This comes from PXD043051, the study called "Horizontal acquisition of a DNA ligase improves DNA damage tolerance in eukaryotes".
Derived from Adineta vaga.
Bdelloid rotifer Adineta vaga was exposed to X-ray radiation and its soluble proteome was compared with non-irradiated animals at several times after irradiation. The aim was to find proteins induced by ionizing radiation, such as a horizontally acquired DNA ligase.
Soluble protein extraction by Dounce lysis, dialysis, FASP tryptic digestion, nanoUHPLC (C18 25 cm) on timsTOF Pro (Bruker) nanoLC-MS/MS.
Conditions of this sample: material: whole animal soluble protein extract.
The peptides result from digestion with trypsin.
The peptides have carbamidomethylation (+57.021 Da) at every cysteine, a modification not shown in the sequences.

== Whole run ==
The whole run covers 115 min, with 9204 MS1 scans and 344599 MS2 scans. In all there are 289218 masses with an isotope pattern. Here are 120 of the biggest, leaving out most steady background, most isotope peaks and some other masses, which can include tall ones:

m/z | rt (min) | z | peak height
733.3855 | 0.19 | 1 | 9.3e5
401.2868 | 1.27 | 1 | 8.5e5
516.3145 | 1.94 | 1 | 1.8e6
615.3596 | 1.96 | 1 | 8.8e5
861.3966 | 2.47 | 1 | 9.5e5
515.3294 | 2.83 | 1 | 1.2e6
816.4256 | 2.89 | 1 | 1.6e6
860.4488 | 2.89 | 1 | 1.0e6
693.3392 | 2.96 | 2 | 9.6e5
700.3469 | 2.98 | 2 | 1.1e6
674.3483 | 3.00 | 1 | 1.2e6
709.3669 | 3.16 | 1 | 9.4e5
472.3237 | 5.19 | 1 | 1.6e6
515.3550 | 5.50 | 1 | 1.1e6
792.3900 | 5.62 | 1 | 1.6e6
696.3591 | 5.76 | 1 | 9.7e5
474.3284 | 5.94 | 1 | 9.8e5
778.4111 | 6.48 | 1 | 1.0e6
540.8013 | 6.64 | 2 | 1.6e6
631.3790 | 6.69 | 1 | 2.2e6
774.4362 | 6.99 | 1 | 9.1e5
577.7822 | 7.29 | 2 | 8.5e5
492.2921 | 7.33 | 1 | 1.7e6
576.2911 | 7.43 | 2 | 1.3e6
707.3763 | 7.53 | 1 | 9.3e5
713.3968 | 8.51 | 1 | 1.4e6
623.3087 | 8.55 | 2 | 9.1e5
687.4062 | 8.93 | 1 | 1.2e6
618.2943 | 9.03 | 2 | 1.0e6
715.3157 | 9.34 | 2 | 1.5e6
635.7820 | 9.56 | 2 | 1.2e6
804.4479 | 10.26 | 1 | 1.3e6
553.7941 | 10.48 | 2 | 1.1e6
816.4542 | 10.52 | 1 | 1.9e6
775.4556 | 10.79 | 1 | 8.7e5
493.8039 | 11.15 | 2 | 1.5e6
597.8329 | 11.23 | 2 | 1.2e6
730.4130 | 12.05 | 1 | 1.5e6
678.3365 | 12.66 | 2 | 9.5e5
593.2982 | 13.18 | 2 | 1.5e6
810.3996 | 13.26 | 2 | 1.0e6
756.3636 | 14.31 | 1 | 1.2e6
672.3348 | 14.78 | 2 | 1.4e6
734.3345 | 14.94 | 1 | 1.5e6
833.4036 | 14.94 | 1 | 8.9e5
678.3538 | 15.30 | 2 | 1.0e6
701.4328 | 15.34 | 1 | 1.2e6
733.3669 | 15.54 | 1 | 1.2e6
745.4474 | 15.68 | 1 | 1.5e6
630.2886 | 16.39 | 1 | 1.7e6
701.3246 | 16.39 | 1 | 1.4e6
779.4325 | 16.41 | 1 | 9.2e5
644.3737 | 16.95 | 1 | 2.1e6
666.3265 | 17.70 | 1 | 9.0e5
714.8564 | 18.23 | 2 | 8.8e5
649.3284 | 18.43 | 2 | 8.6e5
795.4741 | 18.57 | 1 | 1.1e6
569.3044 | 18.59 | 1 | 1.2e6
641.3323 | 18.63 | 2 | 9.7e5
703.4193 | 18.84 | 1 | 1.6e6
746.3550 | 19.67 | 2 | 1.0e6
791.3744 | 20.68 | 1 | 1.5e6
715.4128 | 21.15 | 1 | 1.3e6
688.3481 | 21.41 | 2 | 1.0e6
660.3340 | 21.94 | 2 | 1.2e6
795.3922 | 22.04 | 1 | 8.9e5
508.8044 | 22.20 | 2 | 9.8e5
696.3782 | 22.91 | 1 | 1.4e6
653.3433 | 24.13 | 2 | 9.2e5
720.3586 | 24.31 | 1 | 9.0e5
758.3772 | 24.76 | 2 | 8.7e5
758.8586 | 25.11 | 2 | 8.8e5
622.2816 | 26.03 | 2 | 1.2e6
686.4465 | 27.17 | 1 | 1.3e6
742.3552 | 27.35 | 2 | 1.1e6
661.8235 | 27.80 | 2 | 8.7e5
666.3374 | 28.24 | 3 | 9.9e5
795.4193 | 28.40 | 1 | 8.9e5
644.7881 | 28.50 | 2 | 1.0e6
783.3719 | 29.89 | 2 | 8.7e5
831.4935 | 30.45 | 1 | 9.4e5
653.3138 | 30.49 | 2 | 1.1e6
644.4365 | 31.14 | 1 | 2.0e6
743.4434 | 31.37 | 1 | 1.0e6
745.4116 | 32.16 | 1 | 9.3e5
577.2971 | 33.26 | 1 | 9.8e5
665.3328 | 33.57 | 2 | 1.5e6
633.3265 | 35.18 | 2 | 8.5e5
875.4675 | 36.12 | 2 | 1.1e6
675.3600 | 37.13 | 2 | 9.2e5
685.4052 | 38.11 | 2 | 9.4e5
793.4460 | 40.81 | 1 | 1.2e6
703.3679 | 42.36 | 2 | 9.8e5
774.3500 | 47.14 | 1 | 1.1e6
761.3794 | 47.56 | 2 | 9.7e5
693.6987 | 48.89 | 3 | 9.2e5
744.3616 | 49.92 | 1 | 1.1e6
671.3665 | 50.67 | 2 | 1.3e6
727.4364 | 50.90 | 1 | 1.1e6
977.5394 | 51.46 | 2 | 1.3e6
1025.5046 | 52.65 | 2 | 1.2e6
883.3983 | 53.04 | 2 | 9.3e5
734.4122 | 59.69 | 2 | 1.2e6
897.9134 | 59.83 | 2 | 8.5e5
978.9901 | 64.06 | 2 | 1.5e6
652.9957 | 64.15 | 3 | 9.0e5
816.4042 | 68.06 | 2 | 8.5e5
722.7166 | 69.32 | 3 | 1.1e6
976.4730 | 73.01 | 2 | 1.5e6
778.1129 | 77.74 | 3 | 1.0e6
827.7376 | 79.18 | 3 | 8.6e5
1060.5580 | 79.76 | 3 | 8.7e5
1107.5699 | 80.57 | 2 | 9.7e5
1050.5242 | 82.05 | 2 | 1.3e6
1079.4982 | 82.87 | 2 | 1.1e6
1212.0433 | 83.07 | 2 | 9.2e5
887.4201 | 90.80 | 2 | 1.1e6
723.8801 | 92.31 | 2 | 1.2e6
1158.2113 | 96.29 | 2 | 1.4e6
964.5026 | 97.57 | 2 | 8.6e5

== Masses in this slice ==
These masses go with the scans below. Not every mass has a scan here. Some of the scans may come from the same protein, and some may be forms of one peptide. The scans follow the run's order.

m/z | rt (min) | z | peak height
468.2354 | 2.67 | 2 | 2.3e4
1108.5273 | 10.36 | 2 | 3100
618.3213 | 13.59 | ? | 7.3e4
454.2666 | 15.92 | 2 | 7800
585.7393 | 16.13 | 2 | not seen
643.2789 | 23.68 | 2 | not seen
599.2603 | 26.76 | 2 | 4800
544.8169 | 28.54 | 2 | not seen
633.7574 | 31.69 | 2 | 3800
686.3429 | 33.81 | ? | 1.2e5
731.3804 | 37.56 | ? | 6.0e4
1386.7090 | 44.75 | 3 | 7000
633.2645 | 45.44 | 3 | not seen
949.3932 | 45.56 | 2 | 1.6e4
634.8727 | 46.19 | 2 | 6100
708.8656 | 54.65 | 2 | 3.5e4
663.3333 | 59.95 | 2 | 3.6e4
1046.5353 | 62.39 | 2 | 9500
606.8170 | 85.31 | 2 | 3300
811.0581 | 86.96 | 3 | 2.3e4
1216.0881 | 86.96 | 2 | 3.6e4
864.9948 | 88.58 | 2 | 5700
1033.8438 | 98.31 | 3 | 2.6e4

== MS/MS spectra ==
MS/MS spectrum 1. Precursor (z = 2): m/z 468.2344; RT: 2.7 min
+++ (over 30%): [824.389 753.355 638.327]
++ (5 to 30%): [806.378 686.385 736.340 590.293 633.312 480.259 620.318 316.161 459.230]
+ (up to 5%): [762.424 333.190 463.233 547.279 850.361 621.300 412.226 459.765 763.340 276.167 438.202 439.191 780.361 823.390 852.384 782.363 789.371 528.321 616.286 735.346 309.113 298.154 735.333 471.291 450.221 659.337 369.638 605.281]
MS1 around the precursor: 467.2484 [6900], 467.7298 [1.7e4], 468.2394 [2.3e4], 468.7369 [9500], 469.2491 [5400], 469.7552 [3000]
Fragment assignments: nothing assigned
Potential peptides: not identified

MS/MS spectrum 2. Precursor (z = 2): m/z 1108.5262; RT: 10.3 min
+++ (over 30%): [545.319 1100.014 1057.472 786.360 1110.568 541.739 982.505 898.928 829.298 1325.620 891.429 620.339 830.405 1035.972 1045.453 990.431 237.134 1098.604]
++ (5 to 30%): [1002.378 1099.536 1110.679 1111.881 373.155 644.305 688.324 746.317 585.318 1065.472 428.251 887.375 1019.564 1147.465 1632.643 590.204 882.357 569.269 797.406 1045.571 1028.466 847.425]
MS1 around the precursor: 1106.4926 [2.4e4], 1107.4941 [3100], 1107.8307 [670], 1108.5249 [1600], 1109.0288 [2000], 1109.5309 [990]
Fragment assignments: nothing assigned
Potential peptides: unknown

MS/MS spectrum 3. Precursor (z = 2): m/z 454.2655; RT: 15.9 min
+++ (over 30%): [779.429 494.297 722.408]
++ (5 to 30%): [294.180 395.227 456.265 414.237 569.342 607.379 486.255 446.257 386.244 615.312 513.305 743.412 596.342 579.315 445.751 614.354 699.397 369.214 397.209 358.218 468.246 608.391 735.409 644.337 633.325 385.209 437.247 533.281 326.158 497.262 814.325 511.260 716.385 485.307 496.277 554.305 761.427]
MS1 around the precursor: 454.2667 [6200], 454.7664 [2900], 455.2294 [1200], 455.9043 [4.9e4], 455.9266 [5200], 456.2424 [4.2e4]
Fragment assignments: 294.18 -> y2; 395.23 -> y3; 494.30 -> y4; 607.38 -> y5; 722.41 -> y6; 779.43 -> y7; 414.24 -> b4; 513.31 -> b5; 614.35 -> b6; 761.43 -> b7; 397.21 -> b4-NH3; 496.28 -> b5-NH3; 596.34 -> b6-H2O; 743.41 -> b7-H2O; 485.31 -> a5; 445.75 -> prec-NH3²⁺; 385.21 -> int GDIV
Potential peptides:
#1 KGDIVTFK (prob. 99%)
From: Uncharacterized protein (XAT740_LOCUS2223, A0A813RQB0, Adineta ricciae)

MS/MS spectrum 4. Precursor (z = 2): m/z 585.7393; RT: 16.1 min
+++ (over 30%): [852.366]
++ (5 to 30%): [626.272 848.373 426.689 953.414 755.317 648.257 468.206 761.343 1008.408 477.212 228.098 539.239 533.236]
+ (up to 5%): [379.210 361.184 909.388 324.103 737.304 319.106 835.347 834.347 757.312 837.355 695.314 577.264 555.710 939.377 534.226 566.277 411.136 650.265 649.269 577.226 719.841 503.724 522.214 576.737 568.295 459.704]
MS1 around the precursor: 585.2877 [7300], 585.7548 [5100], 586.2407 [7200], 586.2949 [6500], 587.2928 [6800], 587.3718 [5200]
Fragment assignments: 379.21 -> y3; 539.24 -> y4; 626.27 -> y5; 755.32 -> y6; 852.37 -> y7; 426.69 -> y7²⁺; 953.41 -> y8; 477.21 -> y8²⁺; 319.11 -> b3; 522.21 -> y4-NH3; 737.30 -> y6-H2O; 834.35 -> y7-H2O; 835.35 -> y7-NH3; 468.21 -> y8-H2O²⁺; 576.74 -> prec-H2O²⁺; 577.23 -> prec-NH3²⁺
Potential peptides:
#1 GCTPESCGFR (prob. 99%)
From: Redoxin domain-containing protein (JYZ213_LOCUS6986, A0A818T178, Adineta steineri)
Likely co-fragmented peptide: YCSIDGDADR [z=2] - 324.10 -> b2; 361.18 -> y3; 411.14 -> b3; 648.26 -> y6; 761.34 -> y7; 848.37 -> y8; 1008.41 -> y9

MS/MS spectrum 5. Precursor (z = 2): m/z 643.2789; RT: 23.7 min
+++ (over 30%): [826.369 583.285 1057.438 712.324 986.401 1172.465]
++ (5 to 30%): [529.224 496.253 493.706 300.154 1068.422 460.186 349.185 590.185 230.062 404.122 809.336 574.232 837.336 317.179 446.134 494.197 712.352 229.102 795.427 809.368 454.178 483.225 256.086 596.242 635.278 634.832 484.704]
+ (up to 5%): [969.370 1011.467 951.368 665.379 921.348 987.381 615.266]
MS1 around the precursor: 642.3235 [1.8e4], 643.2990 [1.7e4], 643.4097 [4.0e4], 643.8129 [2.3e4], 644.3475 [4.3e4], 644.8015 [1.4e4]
Fragment assignments: 349.19 -> y3; 496.25 -> y4; 583.29 -> y5; 712.32 -> y6; 826.37 -> y7; 986.40 -> y8; 493.71 -> y8²⁺; 1057.44 -> y9; 529.22 -> y9²⁺; 1172.47 -> y10; 300.15 -> b3; 460.19 -> b4; 574.23 -> b5; 809.34 -> y7-NH3; 969.37 -> y8-NH3; 484.70 -> y8-H2O²⁺; 404.12 -> int CNE
Potential peptides:
#1 IDACNESFSSR (prob. 99%)
From: Niemann-Pick C1 protein (EDS130_LOCUS22328, A0A814SEZ3, Adineta ricciae)

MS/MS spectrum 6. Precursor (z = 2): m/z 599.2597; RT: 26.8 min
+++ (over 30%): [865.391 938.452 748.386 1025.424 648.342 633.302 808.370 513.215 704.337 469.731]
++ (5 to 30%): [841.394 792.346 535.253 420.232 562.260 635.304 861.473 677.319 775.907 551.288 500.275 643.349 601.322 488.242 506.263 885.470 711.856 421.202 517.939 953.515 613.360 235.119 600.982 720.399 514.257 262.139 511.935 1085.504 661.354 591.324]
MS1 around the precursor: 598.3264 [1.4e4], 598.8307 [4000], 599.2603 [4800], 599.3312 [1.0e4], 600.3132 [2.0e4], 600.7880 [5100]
Fragment assignments: 420.23 -> y3; 535.25 -> y4; 648.34 -> y5; 808.37 -> y6; 865.39 -> y7; 1025.42 -> y8; 513.22 -> y8²⁺
Potential peptides:
#1 TACGCLDCLK (prob. 80%)
#2 TACGCLDCIK (prob. 15%)
The I/L forms fit the peaks equally well.
From: Niemann-Pick C1 protein (EDS130_LOCUS22328, A0A814SEZ3, Adineta ricciae)

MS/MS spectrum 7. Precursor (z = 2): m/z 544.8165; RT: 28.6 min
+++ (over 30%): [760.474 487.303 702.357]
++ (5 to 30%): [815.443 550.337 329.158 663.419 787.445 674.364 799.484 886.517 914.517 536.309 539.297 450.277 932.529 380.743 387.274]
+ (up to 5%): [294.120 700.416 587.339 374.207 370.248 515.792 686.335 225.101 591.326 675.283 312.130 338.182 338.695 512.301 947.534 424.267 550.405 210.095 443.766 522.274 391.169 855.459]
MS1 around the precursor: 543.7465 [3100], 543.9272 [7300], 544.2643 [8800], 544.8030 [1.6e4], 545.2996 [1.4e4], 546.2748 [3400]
Fragment assignments: 387.27 -> y3; 550.34 -> y4; 663.42 -> y5; 760.47 -> y6; 380.74 -> y6²⁺; 487.30 -> y8²⁺; 329.16 -> b3; 539.30 -> b5; 702.36 -> b6; 815.44 -> b7; 914.52 -> b8; 370.25 -> y3-NH3; 450.28 -> y7-NH3²⁺; 312.13 -> b3-NH3; 522.27 -> b5-NH3; 674.36 -> a6; 787.45 -> a7; 886.52 -> a8; 536.31 -> prec-NH3²⁺; 374.21 -> int PIY; 424.27 -> int GRPI
Potential peptides:
#1 DGRPIYIVR (prob. 99%)
From: Niemann-Pick C1 protein (EDS130_LOCUS22328, A0A814SEZ3, Adineta ricciae)

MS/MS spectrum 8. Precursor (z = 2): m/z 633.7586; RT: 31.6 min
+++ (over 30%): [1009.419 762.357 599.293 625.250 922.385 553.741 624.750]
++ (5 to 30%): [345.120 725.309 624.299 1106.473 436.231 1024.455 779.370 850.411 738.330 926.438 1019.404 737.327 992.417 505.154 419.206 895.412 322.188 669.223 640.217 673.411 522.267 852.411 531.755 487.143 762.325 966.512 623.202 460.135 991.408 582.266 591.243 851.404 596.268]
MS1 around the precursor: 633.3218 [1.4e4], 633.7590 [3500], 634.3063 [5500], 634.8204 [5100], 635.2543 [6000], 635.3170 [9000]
Fragment assignments: 322.19 -> y2; 436.23 -> y3; 599.29 -> y4; 762.36 -> y5; 922.39 -> y6; 1009.42 -> y7; 1106.47 -> y8; 553.74 -> y8²⁺; 345.12 -> b3; 505.15 -> b4; 419.21 -> y3-NH3; 582.27 -> y4-NH3; 991.41 -> y7-H2O; 487.14 -> b4-H2O; 624.75 -> prec-H2O²⁺; 625.25 -> prec-H2O²⁺ isotope
Potential peptides:
#1 CPSCYYNFR (prob. 99%)
From: Niemann-Pick C1 protein (EDS130_LOCUS22328, A0A814SEZ3, Adineta ricciae)

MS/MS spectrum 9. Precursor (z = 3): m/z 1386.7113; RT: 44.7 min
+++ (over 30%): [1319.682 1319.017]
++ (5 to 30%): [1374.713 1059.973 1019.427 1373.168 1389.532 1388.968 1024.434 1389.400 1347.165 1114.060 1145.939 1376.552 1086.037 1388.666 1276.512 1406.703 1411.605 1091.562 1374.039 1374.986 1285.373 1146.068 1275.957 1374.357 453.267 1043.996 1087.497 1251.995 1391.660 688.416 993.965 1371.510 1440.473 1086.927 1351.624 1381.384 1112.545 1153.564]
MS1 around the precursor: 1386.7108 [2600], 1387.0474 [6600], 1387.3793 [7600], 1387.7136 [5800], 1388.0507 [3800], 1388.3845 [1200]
Fragment assignments: nothing assigned
Potential peptides: not identified

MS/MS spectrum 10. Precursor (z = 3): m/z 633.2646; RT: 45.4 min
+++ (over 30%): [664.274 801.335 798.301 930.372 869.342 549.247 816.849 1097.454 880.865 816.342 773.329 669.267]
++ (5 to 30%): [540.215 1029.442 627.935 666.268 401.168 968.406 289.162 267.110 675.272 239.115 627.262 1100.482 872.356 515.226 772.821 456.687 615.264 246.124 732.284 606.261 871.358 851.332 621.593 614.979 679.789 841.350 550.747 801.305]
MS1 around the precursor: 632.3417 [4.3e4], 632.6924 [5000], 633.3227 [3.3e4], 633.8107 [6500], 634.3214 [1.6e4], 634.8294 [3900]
Fragment assignments: 289.16 -> y2; 549.25 -> y4; 664.27 -> y5; 801.34 -> y6; 401.17 -> y6²⁺; 930.37 -> y7; 1029.44 -> y8; 515.23 -> y8²⁺; 1100.48 -> y9; 550.75 -> y9²⁺; 615.26 -> y10²⁺; 679.79 -> y11²⁺; 772.82 -> y12²⁺; 816.34 -> y13²⁺; 880.87 -> y14²⁺; 267.11 -> b2; 540.22 -> b4; 669.27 -> b5; 798.30 -> b6; 869.34 -> b7; 968.41 -> b8; 1097.45 -> b9; 675.27 -> b11²⁺; 456.69 -> y7-H2O²⁺; 606.26 -> y10-H2O²⁺; 872.36 -> y14-NH3²⁺; 851.33 -> b7-H2O; 666.27 -> b11-H2O²⁺; 239.12 -> a2; 841.35 -> a7; 627.26 -> prec-H2O³⁺; 816.85 -> y13²⁺ isotope
Potential peptides:
#1 HESWEEAVEHDMENR (prob. 99%)
From: Uncharacterized protein (XAT740_LOCUS2223, A0A813RQB0, Adineta ricciae)

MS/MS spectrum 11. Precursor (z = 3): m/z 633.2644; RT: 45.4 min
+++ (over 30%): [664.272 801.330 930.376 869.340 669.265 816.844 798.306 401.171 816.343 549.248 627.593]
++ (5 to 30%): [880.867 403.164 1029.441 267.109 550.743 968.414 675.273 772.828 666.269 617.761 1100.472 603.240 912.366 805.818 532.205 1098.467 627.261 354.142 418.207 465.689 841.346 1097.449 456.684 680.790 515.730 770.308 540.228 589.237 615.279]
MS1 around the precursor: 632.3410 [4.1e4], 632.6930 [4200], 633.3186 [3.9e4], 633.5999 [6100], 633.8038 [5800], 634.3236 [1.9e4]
Same precursor as scan 10 and at about the same time. Shared peaks include scan 10's y6²⁺, y7, y8, y9, y9²⁺, y12²⁺, y13²⁺ and y14²⁺.
Fragment assignments: 418.21 -> y3; 549.25 -> y4; 664.27 -> y5; 801.33 -> y6; 401.17 -> y6²⁺; 930.38 -> y7; 465.69 -> y7²⁺; 1029.44 -> y8; 1100.47 -> y9; 550.74 -> y9²⁺; 772.83 -> y12²⁺; 816.34 -> y13²⁺; 880.87 -> y14²⁺; 267.11 -> b2; 354.14 -> b3; 540.23 -> b4; 669.27 -> b5; 798.31 -> b6; 869.34 -> b7; 968.41 -> b8; 1097.45 -> b9; 617.76 -> b10²⁺; 675.27 -> b11²⁺; 912.37 -> y7-H2O; 456.68 -> y7-H2O²⁺; 666.27 -> b11-H2O²⁺; 770.31 -> a6; 841.35 -> a7; 627.26 -> prec-H2O³⁺; 627.59 -> prec-NH3³⁺; 403.16 -> int ESW; 532.21 -> int ESWE; 816.84 -> y13²⁺ isotope
Potential peptides:
#1 HESWEEAVEHDMENR (prob. 99%)
From: Uncharacterized protein (XAT740_LOCUS2223, A0A813RQB0, Adineta ricciae)

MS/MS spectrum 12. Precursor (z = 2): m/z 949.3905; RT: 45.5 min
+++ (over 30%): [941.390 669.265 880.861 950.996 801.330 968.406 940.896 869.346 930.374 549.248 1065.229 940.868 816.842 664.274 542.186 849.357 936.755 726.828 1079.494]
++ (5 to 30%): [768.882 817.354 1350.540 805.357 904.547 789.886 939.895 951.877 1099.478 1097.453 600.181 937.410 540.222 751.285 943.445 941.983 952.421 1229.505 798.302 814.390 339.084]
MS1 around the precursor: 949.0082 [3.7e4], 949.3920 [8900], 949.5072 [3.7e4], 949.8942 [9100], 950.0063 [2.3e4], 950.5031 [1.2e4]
The same neutral mass as scan 11, at another charge and at about the same time. Recurring here: scan 11's b7, b8, b9, y4, y5, y6, y7 and y14²⁺.
Fragment assignments: 549.25 -> y4; 664.27 -> y5; 801.33 -> y6; 930.37 -> y7; 1229.51 -> y10; 880.86 -> y14²⁺; 540.22 -> b4; 669.27 -> b5; 798.30 -> b6; 869.35 -> b7; 968.41 -> b8; 1097.45 -> b9; 940.87 -> prec-NH3²⁺
Potential peptides:
#1 HESWEEAVEHDMENR (prob. 99%)
From: Uncharacterized protein (XAT740_LOCUS2223, A0A813RQB0, Adineta ricciae)

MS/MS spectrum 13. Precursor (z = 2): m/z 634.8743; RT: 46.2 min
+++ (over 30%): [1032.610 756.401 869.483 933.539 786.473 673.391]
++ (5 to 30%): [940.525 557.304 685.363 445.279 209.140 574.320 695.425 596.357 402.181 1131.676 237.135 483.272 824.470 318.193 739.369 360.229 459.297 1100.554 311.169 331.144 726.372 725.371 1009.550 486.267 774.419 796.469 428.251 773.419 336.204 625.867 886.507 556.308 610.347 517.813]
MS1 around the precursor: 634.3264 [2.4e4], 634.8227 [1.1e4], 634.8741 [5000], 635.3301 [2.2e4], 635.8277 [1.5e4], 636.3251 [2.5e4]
Fragment assignments: 445.28 -> y4; 574.32 -> y5; 673.39 -> y6; 786.47 -> y7; 933.54 -> y8; 1032.61 -> y9; 1131.68 -> y10; 237.14 -> b2; 336.20 -> b3; 483.27 -> b4; 596.36 -> b5; 695.43 -> b6; 824.47 -> b7; 1009.55 -> b9; 428.25 -> y4-NH3; 556.31 -> y5-H2O; 318.19 -> b3-H2O; 209.14 -> a2; 796.47 -> a7; 625.87 -> prec-H2O²⁺; 360.23 -> int VFL; 459.30 -> int VVFL
Potential peptides:
#1 HVVFLVEQGLK (prob. 99%)
From: Niemann-Pick C1 protein (EDS130_LOCUS22328, A0A814SEZ3, Adineta ricciae)

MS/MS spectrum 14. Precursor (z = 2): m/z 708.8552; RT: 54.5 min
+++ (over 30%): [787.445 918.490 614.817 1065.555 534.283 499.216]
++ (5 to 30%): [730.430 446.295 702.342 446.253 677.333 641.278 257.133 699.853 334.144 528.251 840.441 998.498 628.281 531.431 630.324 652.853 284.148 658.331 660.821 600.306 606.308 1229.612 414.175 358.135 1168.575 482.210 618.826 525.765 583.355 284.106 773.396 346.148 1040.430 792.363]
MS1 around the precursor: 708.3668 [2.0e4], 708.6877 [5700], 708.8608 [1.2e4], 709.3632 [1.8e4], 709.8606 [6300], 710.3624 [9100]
Fragment assignments: 446.30 -> y4; 583.36 -> y5; 730.43 -> y6; 787.45 -> y7; 918.49 -> y8; 1065.56 -> y9; 614.82 -> y10²⁺; 658.33 -> y11²⁺; 499.22 -> b4; 606.31 -> y10-NH3²⁺; 334.14 -> b3-H2O; 1040.43 -> b9-H2O; 699.85 -> prec-H2O²⁺
Potential peptides:
#1 TSYFMGFHSVLK (prob. 99%)
From: Niemann-Pick C1 protein (EDS130_LOCUS22328, A0A814SEZ3, Adineta ricciae)

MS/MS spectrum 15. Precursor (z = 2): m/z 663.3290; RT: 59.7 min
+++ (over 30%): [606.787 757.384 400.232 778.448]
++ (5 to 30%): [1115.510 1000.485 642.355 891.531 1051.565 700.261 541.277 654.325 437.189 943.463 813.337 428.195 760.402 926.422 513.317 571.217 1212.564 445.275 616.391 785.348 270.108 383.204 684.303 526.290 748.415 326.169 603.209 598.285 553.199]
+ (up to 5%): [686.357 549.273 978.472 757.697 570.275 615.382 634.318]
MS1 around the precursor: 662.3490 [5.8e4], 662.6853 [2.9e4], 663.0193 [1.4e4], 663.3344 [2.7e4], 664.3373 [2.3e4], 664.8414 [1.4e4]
Fragment assignments: 400.23 -> y4; 513.32 -> y5; 642.36 -> y6; 757.38 -> y7; 943.46 -> y8; 1000.49 -> y9; 1115.51 -> y10; 1212.56 -> y11; 606.79 -> y11²⁺; 326.17 -> b3; 684.30 -> b6; 813.34 -> b7; 926.42 -> b8; 383.20 -> y4-NH3; 785.35 -> a7; 654.33 -> prec-H2O²⁺; 270.11 -> int PDG; 571.22 -> int PDGWD; 700.26 -> int PDGWDE
Potential peptides:
#1 LPDGWDEIPGAR (prob. 99%)
From: Redoxin domain-containing protein (JYZ213_LOCUS6986, A0A818T178, Adineta steineri)

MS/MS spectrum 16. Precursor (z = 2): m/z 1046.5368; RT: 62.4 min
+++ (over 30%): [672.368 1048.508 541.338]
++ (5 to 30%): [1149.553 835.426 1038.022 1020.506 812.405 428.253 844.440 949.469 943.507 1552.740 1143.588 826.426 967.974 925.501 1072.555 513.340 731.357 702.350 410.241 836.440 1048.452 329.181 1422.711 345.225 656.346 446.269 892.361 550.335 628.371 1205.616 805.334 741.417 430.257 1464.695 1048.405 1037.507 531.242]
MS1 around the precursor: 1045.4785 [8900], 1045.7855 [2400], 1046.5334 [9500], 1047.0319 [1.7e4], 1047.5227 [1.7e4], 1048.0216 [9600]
Fragment assignments: 345.23 -> y3; 446.27 -> y4; 672.37 -> y6; 835.43 -> y7; 949.47 -> y8; 1020.51 -> y9; 1149.55 -> y10; 1464.70 -> y13; 428.25 -> b4; 541.34 -> b5; 628.37 -> b6; 844.44 -> b8; 943.51 -> b9; 1072.56 -> b10; 1143.59 -> b11; 410.24 -> b4-H2O; 826.43 -> b8-H2O; 925.50 -> b9-H2O; 513.34 -> a5; 1037.51 -> prec-H2O²⁺; 1038.02 -> prec-NH3²⁺; 329.18 -> int ISQ
Potential peptides:
#1 VISQISDTVEANYPETLGR (prob. 99%)
From: Niemann-Pick C1 protein (EDS130_LOCUS22328, A0A814SEZ3, Adineta ricciae)

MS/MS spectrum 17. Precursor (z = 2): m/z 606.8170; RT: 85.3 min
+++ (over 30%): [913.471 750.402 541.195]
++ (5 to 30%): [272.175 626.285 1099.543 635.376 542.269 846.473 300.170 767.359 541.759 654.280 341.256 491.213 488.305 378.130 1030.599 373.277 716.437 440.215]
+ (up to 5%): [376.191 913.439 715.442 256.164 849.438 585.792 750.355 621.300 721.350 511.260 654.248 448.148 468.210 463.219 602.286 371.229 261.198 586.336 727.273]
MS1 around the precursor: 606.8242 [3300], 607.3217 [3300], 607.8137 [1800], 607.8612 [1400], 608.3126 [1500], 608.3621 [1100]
Fragment assignments: 373.28 -> y3; 488.31 -> y4; 635.38 -> y5; 750.40 -> y6; 913.47 -> y7; 1099.54 -> y8; 300.17 -> b2; 541.76 -> y8-NH3²⁺; 272.18 -> a2; 378.13 -> int DFD; 491.21 -> int DFDL; 541.20 -> int YDFD
Potential peptides:
#1 LWYDFDLLK (prob. 50%)
#2 IWYDFDLLK (prob. 50%)
The I/L forms fit the peaks equally well.
From: Niemann-Pick C1 protein (EDS130_LOCUS22328, A0A814SEZ3, Adineta ricciae)

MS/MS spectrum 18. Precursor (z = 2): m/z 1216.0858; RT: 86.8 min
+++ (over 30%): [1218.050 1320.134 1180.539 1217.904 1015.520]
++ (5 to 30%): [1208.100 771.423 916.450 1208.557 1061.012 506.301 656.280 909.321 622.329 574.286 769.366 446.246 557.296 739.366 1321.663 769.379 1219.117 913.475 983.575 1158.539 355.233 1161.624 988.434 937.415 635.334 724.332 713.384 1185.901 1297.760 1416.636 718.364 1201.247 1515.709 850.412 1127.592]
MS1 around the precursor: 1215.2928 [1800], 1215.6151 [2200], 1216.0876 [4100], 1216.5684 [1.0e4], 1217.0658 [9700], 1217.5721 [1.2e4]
Fragment assignments: nothing assigned
Potential peptides: unassigned

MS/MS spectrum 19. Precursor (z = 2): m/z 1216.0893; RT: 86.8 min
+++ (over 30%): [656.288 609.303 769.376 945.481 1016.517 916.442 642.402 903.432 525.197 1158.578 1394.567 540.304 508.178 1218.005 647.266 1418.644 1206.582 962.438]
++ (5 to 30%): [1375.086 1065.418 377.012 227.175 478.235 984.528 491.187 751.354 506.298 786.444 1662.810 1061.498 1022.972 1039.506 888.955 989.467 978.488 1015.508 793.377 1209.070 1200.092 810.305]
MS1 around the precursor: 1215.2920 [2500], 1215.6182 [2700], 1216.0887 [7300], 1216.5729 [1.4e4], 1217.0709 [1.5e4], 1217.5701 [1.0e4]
Fragment assignments: nothing assigned
Potential peptides: no confident match

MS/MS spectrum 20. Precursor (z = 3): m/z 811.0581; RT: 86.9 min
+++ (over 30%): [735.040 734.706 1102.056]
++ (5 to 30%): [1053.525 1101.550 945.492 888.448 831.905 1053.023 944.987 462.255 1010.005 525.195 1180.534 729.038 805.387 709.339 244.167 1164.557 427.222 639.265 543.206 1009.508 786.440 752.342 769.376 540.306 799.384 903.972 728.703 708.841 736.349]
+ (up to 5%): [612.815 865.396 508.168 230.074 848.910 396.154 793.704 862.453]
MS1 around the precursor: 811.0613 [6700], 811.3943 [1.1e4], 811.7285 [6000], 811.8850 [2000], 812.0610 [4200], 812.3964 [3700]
Fragment assignments: nothing assigned
Potential peptides: none found

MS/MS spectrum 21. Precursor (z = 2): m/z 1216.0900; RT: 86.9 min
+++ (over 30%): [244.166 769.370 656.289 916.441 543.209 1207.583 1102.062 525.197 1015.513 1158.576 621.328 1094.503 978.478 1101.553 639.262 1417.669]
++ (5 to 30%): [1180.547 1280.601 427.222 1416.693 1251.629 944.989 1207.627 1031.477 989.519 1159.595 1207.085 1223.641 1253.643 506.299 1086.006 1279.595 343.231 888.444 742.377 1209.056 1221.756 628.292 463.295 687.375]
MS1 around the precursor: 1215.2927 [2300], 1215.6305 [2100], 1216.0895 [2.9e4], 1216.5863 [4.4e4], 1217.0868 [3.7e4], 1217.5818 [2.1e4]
Fragment assignments: nothing assigned
Potential peptides: unidentified

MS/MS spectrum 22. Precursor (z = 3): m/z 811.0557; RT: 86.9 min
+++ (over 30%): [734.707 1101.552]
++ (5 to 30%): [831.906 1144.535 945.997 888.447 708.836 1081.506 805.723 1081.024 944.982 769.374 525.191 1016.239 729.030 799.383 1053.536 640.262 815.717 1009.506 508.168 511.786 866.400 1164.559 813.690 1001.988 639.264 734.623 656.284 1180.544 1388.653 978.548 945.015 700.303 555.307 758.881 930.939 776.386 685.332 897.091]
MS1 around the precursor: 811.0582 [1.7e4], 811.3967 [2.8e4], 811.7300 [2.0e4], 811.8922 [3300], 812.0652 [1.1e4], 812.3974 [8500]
Fragment assignments: nothing assigned
Potential peptides: unknown

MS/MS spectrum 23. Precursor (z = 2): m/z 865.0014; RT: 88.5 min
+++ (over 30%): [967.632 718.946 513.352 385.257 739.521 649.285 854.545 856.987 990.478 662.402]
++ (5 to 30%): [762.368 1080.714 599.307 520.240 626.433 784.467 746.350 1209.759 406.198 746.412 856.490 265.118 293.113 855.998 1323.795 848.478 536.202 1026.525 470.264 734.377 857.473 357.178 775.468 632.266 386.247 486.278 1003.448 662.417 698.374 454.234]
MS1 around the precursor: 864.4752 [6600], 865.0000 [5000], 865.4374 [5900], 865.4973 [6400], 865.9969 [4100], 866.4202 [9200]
Fragment assignments: 385.26 -> y3; 513.35 -> y4; 626.43 -> y5; 739.52 -> y6; 854.55 -> y7; 967.63 -> y8; 1080.71 -> y9; 1209.76 -> y10; 1323.80 -> y11; 662.40 -> y11²⁺; 718.95 -> y12²⁺; 293.11 -> b2; 406.20 -> b3; 520.24 -> b4; 649.29 -> b5; 762.37 -> b6; 990.48 -> b8; 265.12 -> a2; 734.38 -> a6; 856.00 -> prec-H2O²⁺; 856.49 -> prec-NH3²⁺; 357.18 -> int ELN; 470.26 -> int LNEL
Potential peptides:
#1 YELNELIDLIKPIR (prob. 99%)
From: Uncharacterized protein (XAT740_LOCUS2223, A0A813RQB0, Adineta ricciae)

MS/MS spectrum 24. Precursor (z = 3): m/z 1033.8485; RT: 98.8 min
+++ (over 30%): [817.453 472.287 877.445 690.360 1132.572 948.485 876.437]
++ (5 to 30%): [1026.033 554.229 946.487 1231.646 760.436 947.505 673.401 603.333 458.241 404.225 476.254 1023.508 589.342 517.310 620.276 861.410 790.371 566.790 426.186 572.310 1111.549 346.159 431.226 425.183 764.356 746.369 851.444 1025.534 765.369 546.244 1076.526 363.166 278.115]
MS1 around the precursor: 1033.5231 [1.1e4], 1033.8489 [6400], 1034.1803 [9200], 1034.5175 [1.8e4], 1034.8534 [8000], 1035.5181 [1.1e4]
Fragment assignments: nothing assigned
Potential peptides: unidentified

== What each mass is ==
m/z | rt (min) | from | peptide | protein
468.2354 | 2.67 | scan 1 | not assigned | -
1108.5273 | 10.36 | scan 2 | not assigned | -
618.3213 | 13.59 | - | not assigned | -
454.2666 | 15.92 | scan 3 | KGDIVTFK | Uncharacterized protein (A0A813RQB0)
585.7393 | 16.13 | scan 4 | GCTPESCGFR | Redoxin domain-containing protein (A0A818T178)
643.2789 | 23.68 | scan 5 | IDACNESFSSR | Niemann-Pick C1 protein (A0A814SEZ3)
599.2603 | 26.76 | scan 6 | TACGCLDCLK (I or L uncertain) | Niemann-Pick C1 protein (A0A814SEZ3)
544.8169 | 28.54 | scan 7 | DGRPIYIVR | Niemann-Pick C1 protein (A0A814SEZ3)
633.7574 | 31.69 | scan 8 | CPSCYYNFR | Niemann-Pick C1 protein (A0A814SEZ3)
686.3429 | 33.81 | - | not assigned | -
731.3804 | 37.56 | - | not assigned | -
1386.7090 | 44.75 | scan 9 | not assigned | -
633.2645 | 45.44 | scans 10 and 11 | HESWEEAVEHDMENR | Uncharacterized protein (A0A813RQB0)
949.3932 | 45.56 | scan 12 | HESWEEAVEHDMENR | Uncharacterized protein (A0A813RQB0)
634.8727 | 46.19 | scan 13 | HVVFLVEQGLK | Niemann-Pick C1 protein (A0A814SEZ3)
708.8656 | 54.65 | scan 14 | TSYFMGFHSVLK | Niemann-Pick C1 protein (A0A814SEZ3)
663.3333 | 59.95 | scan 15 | LPDGWDEIPGAR | Redoxin domain-containing protein (A0A818T178)
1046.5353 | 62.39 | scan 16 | VISQISDTVEANYPETLGR | Niemann-Pick C1 protein (A0A814SEZ3)
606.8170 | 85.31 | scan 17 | LWYDFDLLK (I or L uncertain) | Niemann-Pick C1 protein (A0A814SEZ3)
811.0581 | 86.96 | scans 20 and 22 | not assigned | -
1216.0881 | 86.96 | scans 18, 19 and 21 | not assigned | -
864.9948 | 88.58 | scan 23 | YELNELIDLIKPIR | Uncharacterized protein (A0A813RQB0)
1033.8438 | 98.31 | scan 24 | not assigned | -

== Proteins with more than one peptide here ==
- Scans 3, 10, 11, 12 and 23: 3 peptides of Uncharacterized protein (XAT740_LOCUS2223, A0A813RQB0, Adineta ricciae). These scans cover residues 1161-1174, 1363-1370 and 1397-1411 of its 1432 residues.
- Scans 4 and 15: 2 peptides of Redoxin domain-containing protein (JYZ213_LOCUS6986, A0A818T178, Adineta steineri). These scans cover residues 67-88 of its 192 residues.
- Scans 5, 6, 7, 8, 13, 14, 16 and 17: 8 peptides of Niemann-Pick C1 protein (EDS130_LOCUS22328, A0A814SEZ3, Adineta ricciae). These scans cover residues 95-105, 389-397, 419-429, 466-484, 598-606, 860-868, 998-1007 and 1816-1827 of its 2086 residues.